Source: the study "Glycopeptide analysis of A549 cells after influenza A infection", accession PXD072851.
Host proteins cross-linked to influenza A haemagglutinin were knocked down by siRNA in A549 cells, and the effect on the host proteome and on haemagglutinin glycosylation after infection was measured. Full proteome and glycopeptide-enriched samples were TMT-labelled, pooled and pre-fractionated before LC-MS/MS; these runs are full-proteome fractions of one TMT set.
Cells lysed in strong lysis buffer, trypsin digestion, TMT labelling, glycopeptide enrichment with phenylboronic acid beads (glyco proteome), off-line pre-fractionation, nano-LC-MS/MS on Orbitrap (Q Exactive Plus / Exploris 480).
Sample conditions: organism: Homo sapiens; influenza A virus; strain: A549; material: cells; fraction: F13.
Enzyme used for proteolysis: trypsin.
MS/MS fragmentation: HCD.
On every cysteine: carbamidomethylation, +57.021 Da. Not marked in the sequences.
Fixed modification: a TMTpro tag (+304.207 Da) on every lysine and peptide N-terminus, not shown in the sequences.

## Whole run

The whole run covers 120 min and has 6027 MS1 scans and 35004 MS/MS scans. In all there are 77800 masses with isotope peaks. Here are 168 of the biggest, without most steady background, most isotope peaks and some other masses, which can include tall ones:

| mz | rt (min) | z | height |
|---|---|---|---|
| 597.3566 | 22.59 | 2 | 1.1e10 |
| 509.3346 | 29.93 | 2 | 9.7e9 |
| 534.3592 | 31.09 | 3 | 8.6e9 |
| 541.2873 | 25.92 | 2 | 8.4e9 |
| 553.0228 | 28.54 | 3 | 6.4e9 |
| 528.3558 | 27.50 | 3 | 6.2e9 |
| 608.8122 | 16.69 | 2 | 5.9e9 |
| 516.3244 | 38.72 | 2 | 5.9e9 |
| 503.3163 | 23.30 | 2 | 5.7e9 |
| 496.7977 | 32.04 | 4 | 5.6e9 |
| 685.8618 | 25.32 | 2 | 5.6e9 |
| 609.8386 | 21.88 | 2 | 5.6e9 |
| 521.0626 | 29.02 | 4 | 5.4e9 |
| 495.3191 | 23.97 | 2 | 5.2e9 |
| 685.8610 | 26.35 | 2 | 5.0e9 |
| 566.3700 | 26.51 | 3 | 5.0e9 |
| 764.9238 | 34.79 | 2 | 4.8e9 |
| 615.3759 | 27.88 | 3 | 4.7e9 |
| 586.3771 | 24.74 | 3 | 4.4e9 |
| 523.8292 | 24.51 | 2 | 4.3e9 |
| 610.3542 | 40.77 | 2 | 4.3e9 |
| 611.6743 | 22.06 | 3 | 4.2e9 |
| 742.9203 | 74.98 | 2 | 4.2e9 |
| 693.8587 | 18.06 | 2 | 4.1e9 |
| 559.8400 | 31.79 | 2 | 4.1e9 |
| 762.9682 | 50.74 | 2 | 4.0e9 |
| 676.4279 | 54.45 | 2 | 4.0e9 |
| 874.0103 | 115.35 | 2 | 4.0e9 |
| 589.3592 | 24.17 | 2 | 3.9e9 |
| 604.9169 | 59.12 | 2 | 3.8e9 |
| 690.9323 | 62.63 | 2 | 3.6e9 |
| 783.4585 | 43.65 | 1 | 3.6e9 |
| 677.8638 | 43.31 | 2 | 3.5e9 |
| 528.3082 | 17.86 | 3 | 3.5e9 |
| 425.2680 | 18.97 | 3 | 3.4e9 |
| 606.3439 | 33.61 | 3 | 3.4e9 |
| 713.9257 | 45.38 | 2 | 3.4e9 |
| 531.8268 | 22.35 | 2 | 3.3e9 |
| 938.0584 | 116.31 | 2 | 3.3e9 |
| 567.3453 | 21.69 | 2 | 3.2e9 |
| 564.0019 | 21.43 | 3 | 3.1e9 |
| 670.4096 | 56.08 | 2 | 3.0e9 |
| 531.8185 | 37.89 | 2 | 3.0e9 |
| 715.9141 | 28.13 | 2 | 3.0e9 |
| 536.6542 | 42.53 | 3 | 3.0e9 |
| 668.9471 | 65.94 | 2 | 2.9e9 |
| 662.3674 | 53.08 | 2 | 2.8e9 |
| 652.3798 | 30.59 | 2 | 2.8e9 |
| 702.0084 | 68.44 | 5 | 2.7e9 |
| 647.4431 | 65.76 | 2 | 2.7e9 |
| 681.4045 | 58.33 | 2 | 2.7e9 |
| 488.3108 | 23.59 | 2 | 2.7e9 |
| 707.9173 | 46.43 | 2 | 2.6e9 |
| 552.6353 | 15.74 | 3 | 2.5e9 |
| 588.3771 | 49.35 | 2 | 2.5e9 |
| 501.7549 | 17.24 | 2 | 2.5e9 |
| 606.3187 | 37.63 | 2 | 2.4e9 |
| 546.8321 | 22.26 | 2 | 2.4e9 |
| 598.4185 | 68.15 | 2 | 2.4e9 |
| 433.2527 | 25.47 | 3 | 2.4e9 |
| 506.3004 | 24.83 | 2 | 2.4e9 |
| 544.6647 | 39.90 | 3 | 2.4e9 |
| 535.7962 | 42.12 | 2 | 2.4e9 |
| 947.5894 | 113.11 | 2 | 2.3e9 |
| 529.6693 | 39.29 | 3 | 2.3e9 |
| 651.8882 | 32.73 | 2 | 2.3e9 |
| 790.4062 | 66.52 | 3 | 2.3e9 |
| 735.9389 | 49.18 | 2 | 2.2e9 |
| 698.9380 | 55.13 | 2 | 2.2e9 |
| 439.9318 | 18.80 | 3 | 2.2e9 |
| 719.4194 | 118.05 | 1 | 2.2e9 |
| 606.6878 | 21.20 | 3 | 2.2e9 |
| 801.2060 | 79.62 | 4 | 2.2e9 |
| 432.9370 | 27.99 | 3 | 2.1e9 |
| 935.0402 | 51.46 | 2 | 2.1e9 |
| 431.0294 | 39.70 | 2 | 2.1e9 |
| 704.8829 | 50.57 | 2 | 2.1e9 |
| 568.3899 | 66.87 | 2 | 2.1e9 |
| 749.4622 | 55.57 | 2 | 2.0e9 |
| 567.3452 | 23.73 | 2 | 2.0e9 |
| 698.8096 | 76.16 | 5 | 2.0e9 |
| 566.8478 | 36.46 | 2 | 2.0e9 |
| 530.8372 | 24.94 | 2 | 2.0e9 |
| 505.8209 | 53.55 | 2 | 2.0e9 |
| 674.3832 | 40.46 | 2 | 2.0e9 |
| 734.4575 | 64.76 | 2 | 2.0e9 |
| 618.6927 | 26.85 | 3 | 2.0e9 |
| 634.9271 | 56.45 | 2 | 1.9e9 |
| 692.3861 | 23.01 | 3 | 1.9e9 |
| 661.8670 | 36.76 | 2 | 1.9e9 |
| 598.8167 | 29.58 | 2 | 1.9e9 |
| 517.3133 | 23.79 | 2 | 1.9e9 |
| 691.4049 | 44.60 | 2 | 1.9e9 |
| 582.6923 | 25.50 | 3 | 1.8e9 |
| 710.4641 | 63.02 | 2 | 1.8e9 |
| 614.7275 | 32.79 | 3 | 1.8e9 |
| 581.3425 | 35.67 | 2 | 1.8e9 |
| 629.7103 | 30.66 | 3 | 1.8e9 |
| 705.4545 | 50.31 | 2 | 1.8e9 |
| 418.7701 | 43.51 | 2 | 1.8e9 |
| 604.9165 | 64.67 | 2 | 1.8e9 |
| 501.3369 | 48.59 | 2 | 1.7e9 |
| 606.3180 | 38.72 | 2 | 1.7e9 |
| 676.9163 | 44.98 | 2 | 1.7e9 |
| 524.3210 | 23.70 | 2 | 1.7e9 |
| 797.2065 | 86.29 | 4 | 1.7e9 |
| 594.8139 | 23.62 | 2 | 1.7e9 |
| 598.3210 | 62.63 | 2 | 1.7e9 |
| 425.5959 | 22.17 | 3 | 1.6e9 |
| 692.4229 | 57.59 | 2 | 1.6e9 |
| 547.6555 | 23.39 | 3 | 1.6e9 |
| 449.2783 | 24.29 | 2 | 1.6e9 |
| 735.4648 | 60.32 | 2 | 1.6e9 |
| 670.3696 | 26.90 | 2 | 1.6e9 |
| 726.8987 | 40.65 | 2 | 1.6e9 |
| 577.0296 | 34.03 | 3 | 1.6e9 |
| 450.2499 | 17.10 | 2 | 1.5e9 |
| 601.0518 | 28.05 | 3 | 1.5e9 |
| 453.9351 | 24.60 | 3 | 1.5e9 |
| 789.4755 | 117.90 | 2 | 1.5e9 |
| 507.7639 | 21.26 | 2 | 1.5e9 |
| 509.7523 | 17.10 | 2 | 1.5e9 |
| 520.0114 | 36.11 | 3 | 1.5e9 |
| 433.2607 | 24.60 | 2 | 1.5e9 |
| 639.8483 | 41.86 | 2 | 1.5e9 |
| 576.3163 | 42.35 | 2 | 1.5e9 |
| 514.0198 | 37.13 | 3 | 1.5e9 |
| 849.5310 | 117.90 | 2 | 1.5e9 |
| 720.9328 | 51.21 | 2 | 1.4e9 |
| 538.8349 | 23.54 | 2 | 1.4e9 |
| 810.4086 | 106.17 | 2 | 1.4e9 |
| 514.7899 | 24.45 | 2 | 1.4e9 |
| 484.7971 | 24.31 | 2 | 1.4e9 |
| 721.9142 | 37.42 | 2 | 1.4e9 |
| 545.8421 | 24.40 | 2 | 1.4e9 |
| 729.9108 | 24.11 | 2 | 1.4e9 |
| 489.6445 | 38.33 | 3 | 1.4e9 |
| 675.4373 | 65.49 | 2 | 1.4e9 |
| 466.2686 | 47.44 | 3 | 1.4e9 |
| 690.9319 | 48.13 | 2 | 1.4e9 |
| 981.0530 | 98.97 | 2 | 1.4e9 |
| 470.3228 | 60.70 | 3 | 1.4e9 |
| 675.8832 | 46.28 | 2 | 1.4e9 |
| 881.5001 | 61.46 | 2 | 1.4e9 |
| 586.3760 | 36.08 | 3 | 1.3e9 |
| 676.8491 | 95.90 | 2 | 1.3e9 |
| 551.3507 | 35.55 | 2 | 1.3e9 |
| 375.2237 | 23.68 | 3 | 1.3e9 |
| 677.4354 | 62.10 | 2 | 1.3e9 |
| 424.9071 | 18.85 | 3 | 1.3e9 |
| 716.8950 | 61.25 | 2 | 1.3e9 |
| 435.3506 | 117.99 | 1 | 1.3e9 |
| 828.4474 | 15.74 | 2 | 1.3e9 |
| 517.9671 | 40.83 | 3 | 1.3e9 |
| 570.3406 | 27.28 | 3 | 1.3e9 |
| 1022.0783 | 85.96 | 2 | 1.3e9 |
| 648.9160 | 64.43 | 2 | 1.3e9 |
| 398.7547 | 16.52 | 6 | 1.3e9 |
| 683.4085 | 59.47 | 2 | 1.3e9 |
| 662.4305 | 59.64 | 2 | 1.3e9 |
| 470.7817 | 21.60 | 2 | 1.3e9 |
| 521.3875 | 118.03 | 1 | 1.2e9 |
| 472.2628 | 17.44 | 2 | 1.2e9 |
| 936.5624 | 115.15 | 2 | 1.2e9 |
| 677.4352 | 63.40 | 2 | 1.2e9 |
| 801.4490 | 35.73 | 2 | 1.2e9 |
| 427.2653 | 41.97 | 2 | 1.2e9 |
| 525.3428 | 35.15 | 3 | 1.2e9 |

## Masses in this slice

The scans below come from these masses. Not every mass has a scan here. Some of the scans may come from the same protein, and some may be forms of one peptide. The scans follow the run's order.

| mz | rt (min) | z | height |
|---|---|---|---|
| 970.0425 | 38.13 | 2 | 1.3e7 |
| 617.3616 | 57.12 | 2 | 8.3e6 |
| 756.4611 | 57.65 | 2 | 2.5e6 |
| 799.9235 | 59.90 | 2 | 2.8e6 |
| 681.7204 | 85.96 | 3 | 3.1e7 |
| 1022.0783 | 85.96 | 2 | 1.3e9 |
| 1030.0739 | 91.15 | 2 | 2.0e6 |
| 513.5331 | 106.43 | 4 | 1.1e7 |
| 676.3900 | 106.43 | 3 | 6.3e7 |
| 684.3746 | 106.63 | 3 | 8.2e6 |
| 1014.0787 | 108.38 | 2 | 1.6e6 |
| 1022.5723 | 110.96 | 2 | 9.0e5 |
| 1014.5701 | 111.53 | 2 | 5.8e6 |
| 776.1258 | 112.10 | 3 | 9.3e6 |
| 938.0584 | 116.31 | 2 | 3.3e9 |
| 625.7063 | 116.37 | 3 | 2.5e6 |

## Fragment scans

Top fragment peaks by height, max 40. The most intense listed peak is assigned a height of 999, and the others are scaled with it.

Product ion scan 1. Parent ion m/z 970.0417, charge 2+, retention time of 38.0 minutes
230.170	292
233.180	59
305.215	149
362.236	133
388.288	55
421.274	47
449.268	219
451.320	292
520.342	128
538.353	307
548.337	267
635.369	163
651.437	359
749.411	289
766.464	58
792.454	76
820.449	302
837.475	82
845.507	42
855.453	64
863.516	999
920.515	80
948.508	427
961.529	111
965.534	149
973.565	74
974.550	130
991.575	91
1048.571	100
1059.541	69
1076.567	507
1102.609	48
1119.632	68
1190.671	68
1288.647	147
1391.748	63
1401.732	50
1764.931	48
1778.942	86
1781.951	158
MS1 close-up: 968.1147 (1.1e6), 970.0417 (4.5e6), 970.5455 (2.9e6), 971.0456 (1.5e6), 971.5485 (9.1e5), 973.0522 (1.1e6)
Identified fragments:
y_5 863.516
b_8 1076.567
b_7 948.508
y_3 651.437
y_2 538.353
b_6 820.449
y_1 451.320
b_5 749.411
b_3 548.337
b_2 449.268
b_4 635.369
whole tag 305.215
b_10 1288.647
b_1 362.236
y_6-NH3 974.550
a_3 520.342
precursor-NH3++ 961.529
a_8 1048.571
y_6 991.575
a_7 920.515
a_6 792.454
y_6-H2O 973.565
b_8-NH3 1059.541
y_7 1119.632
y_8 1190.671
y_10 1391.748
y_4 766.464
b_11 1401.732
y_7-NH3 1102.609
a_2 421.274
y_5-H2O 845.507
Best candidate: GSVSNAQQPDLSK
Conf.: 0.99
Protein: Glucocorticoid receptor (NR3C1, P04150)

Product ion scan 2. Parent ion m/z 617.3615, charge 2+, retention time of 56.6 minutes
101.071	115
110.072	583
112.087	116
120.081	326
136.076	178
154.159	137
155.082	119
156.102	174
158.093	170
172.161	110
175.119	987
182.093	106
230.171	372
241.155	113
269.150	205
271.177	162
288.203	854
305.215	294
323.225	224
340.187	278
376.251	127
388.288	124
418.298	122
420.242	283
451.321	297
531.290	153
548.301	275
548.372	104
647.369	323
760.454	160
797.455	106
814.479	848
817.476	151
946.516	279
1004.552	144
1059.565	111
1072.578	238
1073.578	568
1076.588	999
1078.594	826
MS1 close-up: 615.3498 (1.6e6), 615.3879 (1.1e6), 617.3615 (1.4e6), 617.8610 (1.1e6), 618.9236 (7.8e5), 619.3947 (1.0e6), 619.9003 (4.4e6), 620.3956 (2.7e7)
Identified fragments:
y_1 175.119
y_2 288.203
y_7 814.479
b_3 647.369
whole tag 305.215
b_1 420.242
b_6 946.516
b_2 548.301
y_1-NH3 158.093
y_2-NH3 271.177
b_4 760.454
b_5 817.476
Imm-R-NH3 112.087
Imm-Q 101.071
y_7-NH3 797.455
Best candidate: DQVLGELR
Conf.: 0.99
Protein: Zinc finger HIT domain-containing protein 2 (ZNHIT2, Q9UHR6)

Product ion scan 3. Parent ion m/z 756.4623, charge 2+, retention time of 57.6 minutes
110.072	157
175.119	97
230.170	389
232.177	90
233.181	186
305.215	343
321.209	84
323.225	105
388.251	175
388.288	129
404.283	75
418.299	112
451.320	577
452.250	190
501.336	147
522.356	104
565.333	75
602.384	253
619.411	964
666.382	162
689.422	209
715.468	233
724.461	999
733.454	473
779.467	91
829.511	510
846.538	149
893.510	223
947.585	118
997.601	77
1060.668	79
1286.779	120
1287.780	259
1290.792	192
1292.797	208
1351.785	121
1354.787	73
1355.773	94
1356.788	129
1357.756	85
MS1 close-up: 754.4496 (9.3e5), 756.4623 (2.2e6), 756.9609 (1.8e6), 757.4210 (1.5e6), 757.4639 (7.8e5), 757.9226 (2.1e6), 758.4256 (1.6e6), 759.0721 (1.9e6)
Identified fragments:
precursor-CH4SO++ 724.461
y_3 619.411
y_1 451.320
y_5-NH3 829.511
y_4 733.454
whole tag 305.215
y_3-NH3 602.384
b_4-CH4SO 715.468
b_5 893.510
b_1 452.250
b_3 666.382
y_5 846.538
b_2-CH4SO 501.336
y_6 947.585
y_2 522.356
b_4 779.467
y_7 1060.668
b_7-CH4SO 997.601
b_2 565.333
Best candidate: M[+15.9949]LTINPAK
Conf.: 0.99
Protein: Calcium/calmodulin-dependent protein kinase type II subunit gamma (CAMK2G, Q13555) (or a close relative)

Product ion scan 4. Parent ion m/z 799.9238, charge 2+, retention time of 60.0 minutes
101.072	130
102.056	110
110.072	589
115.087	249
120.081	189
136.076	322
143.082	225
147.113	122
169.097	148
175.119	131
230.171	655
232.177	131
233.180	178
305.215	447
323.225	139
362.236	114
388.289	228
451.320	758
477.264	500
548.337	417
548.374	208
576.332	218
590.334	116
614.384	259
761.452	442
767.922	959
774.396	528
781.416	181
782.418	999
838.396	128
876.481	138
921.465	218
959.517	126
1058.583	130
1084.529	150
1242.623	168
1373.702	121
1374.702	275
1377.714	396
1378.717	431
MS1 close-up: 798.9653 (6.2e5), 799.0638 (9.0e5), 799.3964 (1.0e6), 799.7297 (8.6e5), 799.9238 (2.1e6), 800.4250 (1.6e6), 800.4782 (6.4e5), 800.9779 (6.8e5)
Identified fragments:
precursor-CH4SO++ 767.922
y_1 451.320
b_5-CH4SO 774.396
b_2 477.264
whole tag 305.215
y_3 761.452
a_3 548.337
Imm-Y 136.076
y_2 614.384
b_3 576.332
b_6-CH4SO 921.465
Imm-F 120.081
b_7-CH4SO 1084.529
y_4 876.481
y_6-CH4SO 1058.583
b_5 838.396
y_5-CH4SO 959.517
b_1 362.236
Best candidate: GDVM[+15.9949]DFYK
Conf.: 0.99
Protein: Glucocorticoid receptor (NR3C1, P04150)

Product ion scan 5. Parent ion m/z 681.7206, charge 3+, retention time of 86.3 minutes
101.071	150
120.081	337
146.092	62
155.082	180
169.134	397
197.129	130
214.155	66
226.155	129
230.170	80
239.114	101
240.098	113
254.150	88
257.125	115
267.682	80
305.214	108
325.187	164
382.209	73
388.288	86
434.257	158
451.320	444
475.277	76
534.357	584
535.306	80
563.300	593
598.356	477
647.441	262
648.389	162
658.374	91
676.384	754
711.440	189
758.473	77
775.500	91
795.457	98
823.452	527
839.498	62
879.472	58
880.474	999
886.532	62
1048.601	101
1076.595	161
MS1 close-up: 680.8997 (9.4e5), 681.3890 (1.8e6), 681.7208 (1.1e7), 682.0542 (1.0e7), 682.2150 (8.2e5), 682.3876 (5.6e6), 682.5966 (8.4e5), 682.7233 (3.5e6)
Identified fragments:
b_5 880.474
b_3 676.384
b_2 563.300
y_2-CH4SO 534.357
b_4 823.452
y_2 598.356
y_1 451.320
int. PV-CO 169.134
Imm-F 120.081
y_3-CH4SO 647.441
y_3 711.440
int. GP 155.082
int. PVQ 325.187
a_3 648.389
b_7 1076.595
b_1 434.257
Imm-Q 101.071
int. PV 197.129
int. QQ 257.125
whole tag 305.214
a_7 1048.601
a_4 795.457
b_3-H2O 658.374
y_4-CH4SO 775.500
int. GPV 254.150
a_2 535.306
int. GPVQ 382.209
y_4 839.498
Best candidate: EEIFGPVQQIM[+15.9949]K
Conf.: 0.99
Protein: Aldehyde dehydrogenase 1A1 (ALDH1A1, P00352)

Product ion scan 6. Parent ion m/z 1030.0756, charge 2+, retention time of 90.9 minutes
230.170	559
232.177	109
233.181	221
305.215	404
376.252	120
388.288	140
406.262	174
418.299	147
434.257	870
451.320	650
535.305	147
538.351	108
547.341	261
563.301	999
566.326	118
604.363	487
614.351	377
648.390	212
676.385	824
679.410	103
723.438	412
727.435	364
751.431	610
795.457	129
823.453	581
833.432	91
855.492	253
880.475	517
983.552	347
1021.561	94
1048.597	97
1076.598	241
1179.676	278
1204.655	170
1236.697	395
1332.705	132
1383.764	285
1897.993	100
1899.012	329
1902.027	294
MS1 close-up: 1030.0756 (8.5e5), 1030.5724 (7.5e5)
Compared with scan 5, this peptide measures about 16.00 Da heavier. The peaks in common include scan 5's b_1, b_2, b_3, b_4, b_5, b_7 and y_1. Shifted by that mass: scan 5's y_2 to 614.351, y_3 to 727.435, y_4 to 855.492.
Identified fragments:
b_2 563.301
b_1 434.257
b_3 676.385
y_1 451.320
b_4 823.453
b_5 880.475
whole tag 305.215
y_8 1236.697
y_2 614.351
y_3 727.435
y_5 983.552
y_9 1383.764
y_7 1179.676
y_4 855.492
b_7 1076.598
a_3 648.390
a_1 406.262
b_8 1204.655
a_2 535.305
b_9 1332.705
a_4 795.457
int. PVQQI 566.326
a_7 1048.597
precursor-NH3++ 1021.561
Best candidate: EEIFGPVQQIM[+31.9898]K
Conf.: 0.90
Protein: Aldehyde dehydrogenase 1A1 (ALDH1A1, P00352)

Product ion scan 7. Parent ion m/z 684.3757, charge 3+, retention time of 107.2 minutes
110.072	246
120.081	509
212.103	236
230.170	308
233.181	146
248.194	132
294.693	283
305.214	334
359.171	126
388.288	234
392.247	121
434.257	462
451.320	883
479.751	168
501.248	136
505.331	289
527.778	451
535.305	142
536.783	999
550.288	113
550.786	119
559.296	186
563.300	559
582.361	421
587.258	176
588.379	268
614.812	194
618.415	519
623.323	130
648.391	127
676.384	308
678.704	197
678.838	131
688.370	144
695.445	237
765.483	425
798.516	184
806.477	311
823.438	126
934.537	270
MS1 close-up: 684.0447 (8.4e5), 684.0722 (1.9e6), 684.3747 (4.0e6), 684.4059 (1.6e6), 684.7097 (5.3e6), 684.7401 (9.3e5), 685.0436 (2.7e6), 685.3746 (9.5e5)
Identified fragments: -
Best candidate: no confident match

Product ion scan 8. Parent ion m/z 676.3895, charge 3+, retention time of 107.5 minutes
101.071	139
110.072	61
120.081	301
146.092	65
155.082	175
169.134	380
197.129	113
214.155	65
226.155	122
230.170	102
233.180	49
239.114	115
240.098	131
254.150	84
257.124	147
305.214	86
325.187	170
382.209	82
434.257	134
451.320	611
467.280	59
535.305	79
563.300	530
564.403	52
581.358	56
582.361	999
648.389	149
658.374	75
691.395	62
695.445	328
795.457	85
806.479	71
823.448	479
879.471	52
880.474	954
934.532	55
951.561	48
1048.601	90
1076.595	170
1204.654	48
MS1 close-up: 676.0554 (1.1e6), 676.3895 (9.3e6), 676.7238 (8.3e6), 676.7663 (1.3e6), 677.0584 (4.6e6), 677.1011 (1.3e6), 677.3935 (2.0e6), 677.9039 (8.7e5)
Compared with scan 5, this peptide measures about 15.99 Da lighter. Recurring here: that scan's b_1, b_2, b_4, b_5, b_7 and y_1. Shifted by that mass: that scan's y_2 to 582.361, y_3 to 695.445.
Identified fragments:
y_2 582.361
b_5 880.474
y_1 451.320
b_2 563.300
b_4 823.448
int. PV-CO 169.134
y_3 695.445
Imm-F 120.081
int. GP 155.082
b_7 1076.595
int. PVQ 325.187
a_3 648.389
int. QQ 257.124
Imm-Q 101.071
b_1 434.257
int. PV 197.129
a_7 1048.601
whole tag 305.214
a_4 795.457
int. GPV 254.150
int. GPVQ 382.209
a_2 535.305
b_3-H2O 658.374
y_4-NH3 806.479
y_5-NH3 934.532
y_5 951.561
b_8 1204.654
Best candidate: EEIFGPVQQIMK
Conf.: 0.99
Protein: Aldehyde dehydrogenase 1A1 (ALDH1A1, P00352)

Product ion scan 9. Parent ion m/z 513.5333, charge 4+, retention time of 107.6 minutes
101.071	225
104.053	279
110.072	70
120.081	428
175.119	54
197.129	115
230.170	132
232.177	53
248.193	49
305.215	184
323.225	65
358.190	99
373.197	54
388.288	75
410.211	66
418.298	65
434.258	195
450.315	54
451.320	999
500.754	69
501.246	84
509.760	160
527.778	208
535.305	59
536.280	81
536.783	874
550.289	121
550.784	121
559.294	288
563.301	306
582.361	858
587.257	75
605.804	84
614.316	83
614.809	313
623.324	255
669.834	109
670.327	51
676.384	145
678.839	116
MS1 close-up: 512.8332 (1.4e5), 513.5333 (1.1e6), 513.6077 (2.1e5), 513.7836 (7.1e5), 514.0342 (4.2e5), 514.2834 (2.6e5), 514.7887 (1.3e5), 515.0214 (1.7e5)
Identified fragments:
y_1 451.320
y_2 582.361
Imm-F 120.081
Imm-M 104.053
Imm-Q 101.071
b_1 434.258
whole tag 305.215
y_9++ 676.384
int. QQIM 501.246
b_2 587.257
Best candidate: EEIFGPVQQIMK plus an aluminium ion in place of three protons (+23.958 Da), site not determined
Conf.: 0.40
Protein: Aldehyde dehydrogenase 1A1 (ALDH1A1, P00352), if the peptide is right

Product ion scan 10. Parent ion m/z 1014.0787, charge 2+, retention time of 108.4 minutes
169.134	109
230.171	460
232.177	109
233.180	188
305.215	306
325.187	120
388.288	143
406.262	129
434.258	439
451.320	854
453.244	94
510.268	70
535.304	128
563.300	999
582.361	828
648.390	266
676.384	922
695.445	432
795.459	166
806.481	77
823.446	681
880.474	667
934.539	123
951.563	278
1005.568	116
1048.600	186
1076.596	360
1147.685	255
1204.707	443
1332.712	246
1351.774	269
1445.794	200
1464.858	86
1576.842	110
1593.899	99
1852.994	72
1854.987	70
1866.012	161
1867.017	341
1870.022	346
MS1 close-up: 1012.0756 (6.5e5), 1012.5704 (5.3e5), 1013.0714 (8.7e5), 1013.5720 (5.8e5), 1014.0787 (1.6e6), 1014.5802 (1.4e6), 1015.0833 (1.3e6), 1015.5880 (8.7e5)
Same neutral mass as scan 8, at another charge. Shared peaks include scan 8's b_2, b_4, b_5, b_7, y_1, y_2, y_3 and y_5.
Identified fragments:
b_2 563.300
b_3 676.384
y_1 451.320
y_2 582.361
b_4 823.446
b_5 880.474
y_8 1204.707
b_1 434.258
y_3 695.445
b_7 1076.596
whole tag 305.215
y_5 951.563
y_9 1351.774
a_3 648.390
y_7 1147.685
b_9 1332.712
b_10 1445.794
a_7 1048.600
a_4 795.459
a_1 406.262
a_2 535.304
y_5-NH3 934.539
int. PVQ 325.187
precursor-NH3++ 1005.568
b_11 1576.842
y_11 1593.899
int. PVQQ 453.244
y_10 1464.858
y_4-NH3 806.481
Best candidate: EEIFGPVQQIMK
Conf.: 0.99
Protein: Aldehyde dehydrogenase 1A1 (ALDH1A1, P00352)

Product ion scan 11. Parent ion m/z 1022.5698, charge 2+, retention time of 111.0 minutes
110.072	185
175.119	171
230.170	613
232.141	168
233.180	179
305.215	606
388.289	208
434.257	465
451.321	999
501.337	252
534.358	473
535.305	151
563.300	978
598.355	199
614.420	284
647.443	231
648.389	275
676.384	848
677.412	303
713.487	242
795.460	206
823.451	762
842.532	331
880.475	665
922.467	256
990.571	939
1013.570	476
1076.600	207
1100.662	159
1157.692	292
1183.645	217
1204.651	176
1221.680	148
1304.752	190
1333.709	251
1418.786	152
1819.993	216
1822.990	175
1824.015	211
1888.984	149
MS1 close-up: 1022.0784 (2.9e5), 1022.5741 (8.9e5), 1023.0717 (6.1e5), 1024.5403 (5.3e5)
Against scan 5, this peptide measures about 0.99 Da heavier. The peaks in common include scan 5's b_1, b_2, b_3, b_4, b_5, b_7, y_1 and y_2.
Identified fragments:
y_1 451.321
b_2 563.300
precursor-CH4SO++ 990.571
b_3 676.384
b_4 823.451
b_5 880.475
whole tag 305.215
precursor-H2O++ 1013.570
y_2-CH4SO 534.358
b_1 434.257
y_8-CH4SO 1157.692
a_3 648.389
y_3-CH4SO 647.443
b_7 1076.600
a_4 795.460
y_2 598.355
y_9-CH4SO 1304.752
b_8 1204.651
y_7-CH4SO 1100.662
a_2 535.305
y_8 1221.680
Best candidate: EEIFGPVQQ[+0.9840]IM[+15.9949]K
Conf.: 0.85
Other candidates: EEIFGPVQ[+0.9840]QIM[+15.9949]K 0.10
Protein: Aldehyde dehydrogenase 1A1 (ALDH1A1, P00352)

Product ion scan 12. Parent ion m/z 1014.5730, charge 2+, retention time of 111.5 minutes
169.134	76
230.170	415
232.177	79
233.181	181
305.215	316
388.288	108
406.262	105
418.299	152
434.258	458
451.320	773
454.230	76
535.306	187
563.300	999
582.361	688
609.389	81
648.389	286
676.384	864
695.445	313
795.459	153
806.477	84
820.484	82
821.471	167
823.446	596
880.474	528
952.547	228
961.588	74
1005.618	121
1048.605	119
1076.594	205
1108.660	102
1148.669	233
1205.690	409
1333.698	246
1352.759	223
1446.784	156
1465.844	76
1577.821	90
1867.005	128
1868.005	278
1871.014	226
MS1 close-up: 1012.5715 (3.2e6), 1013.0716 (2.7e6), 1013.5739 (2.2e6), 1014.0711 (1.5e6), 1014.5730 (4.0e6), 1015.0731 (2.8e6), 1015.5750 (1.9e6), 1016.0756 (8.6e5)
Compared with scan 8, the neutral mass is about 0.98 Da heavier. Recurring here: that scan's b_1, b_2, b_4, b_5, b_7, y_1, y_2 and y_3. Shifted by that mass: scan 8's y_5 to 952.547.
Identified fragments:
b_2 563.300
b_3 676.384
y_1 451.320
y_2 582.361
b_4 823.446
b_5 880.474
b_1 434.258
y_8 1205.690
whole tag 305.215
y_3 695.445
a_3 648.389
b_9 1333.698
y_7 1148.669
y_5 952.547
y_9 1352.759
b_7 1076.594
a_2 535.306
b_10 1446.784
a_4 795.459
a_7 1048.605
a_1 406.262
b_11 1577.821
y_4-NH3 806.477
int. PVQ[+0.9840]Q 454.230
y_10 1465.844
Best candidate: EEIFGPVQ[+0.9840]QIMK
Conf.: 0.55
Other candidates: EEIFGPVQQ[+0.9840]IMK 0.45
Protein: Aldehyde dehydrogenase 1A1 (ALDH1A1, P00352)

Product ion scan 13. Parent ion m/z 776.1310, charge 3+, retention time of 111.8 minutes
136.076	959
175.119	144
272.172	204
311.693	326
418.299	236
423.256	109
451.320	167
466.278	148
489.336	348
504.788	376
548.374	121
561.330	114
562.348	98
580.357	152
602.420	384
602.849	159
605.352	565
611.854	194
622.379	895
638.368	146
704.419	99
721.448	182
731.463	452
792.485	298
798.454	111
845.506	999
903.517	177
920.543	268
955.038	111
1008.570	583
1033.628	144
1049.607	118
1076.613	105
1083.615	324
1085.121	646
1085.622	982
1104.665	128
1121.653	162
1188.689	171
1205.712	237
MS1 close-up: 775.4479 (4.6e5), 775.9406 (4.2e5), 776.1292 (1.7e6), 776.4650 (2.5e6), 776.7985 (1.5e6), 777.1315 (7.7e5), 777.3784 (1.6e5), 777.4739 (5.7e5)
Identified fragments:
b_5 845.506
Imm-Y 136.076
y_5 622.379
b_6 1008.570
y_5-NH3 605.352
b_4 731.463
b_3 602.420
b_2 489.336
y_5++ 311.693
y_7 792.485
y_8 920.543
y_11 1205.712
b_1 418.299
y_2 272.172
y_6 721.448
y_8-NH3 903.517
y_11-NH3 1188.689
b_7 1121.653
y_9 1033.628
y_1 175.119
y_10 1104.665
y_17++ 955.038
y_14++ 798.454
y_6-NH3 704.419
Best candidate: LALENYITALQAVPPRPR
Conf.: 0.90
Protein: Amyloid-beta precursor protein (APP, P05067)

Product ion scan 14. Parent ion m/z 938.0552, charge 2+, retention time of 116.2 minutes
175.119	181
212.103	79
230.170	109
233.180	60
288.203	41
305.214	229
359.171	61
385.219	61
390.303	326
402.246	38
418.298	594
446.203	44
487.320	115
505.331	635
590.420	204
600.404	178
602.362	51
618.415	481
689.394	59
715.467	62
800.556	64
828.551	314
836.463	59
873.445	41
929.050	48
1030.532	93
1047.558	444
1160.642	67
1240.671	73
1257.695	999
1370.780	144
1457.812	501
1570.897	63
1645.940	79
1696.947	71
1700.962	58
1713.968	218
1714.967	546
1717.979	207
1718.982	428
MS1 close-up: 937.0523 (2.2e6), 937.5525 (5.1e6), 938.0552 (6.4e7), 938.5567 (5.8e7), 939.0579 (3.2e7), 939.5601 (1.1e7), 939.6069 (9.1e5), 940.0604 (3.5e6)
Identified fragments:
y_11 1257.695
b_2 505.331
b_1 418.298
y_13 1457.812
b_3 618.415
y_9 1047.558
a_1 390.303
b_5 828.551
whole tag 305.214
a_3 590.420
y_1 175.119
b_3-H2O 600.404
y_12 1370.780
b_2-H2O 487.320
y_9-NH3 1030.532
int. PN 212.103
y_11-NH3 1240.671
y_10 1160.642
a_5 800.556
b_4 715.467
y_3-NH3 385.219
int. PNF 359.171
y_7 836.463
y_6 689.394
y_5 602.362
precursor-H2O++ 929.050
int. PNFS 446.203
y_2 288.203
y_3 402.246
Best candidate: ISLPLPNFSSLNLR
Conf.: 0.99
Protein: Vimentin (VIM, P08670)

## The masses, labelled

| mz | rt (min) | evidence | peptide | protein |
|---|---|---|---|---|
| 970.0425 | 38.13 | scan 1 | GSVSNAQQPDLSK | NR3C1 |
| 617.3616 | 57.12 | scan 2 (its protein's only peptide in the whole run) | DQVLGELR | ZNHIT2 (rests on one peptide) |
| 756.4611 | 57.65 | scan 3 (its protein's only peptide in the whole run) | M[+15.9949]LTINPAK | CAMK2G (or a close relative) (rests on one peptide) |
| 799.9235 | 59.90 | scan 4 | GDVM[+15.9949]DFYK | NR3C1 |
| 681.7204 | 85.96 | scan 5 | EEIFGPVQQIM[+15.9949]K | ALDH1A1 |
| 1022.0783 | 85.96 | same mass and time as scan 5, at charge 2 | EEIFGPVQQIM[+15.9949]K | ALDH1A1 |
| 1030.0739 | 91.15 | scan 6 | EEIFGPVQQIM[+31.9898]K | ALDH1A1 |
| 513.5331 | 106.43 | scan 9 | EEIFGPVQQIMK, carrying an aluminium ion in place of three protons (+23.958 Da) at an undetermined site (only a guess) | ALDH1A1, if the peptide is right |
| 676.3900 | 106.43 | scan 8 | EEIFGPVQQIMK | ALDH1A1 |
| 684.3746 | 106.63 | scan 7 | no label | - |
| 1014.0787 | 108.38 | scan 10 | EEIFGPVQQIMK | ALDH1A1 |
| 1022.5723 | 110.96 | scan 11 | EEIFGPVQQ[+0.9840]IM[+15.9949]K (site uncertain) | ALDH1A1 |
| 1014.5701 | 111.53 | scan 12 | EEIFGPVQ[+0.9840]QIMK (site uncertain) | ALDH1A1 |
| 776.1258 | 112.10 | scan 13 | LALENYITALQAVPPRPR | APP |
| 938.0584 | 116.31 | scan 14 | ISLPLPNFSSLNLR | VIM |
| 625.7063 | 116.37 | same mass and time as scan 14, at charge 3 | ISLPLPNFSSLNLR | VIM |

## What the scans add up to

- Scans 1 and 4: 2 peptides of Glucocorticoid receptor (NR3C1, P04150). These scans cover residues 24-31 and 68-80 of its 777 residues.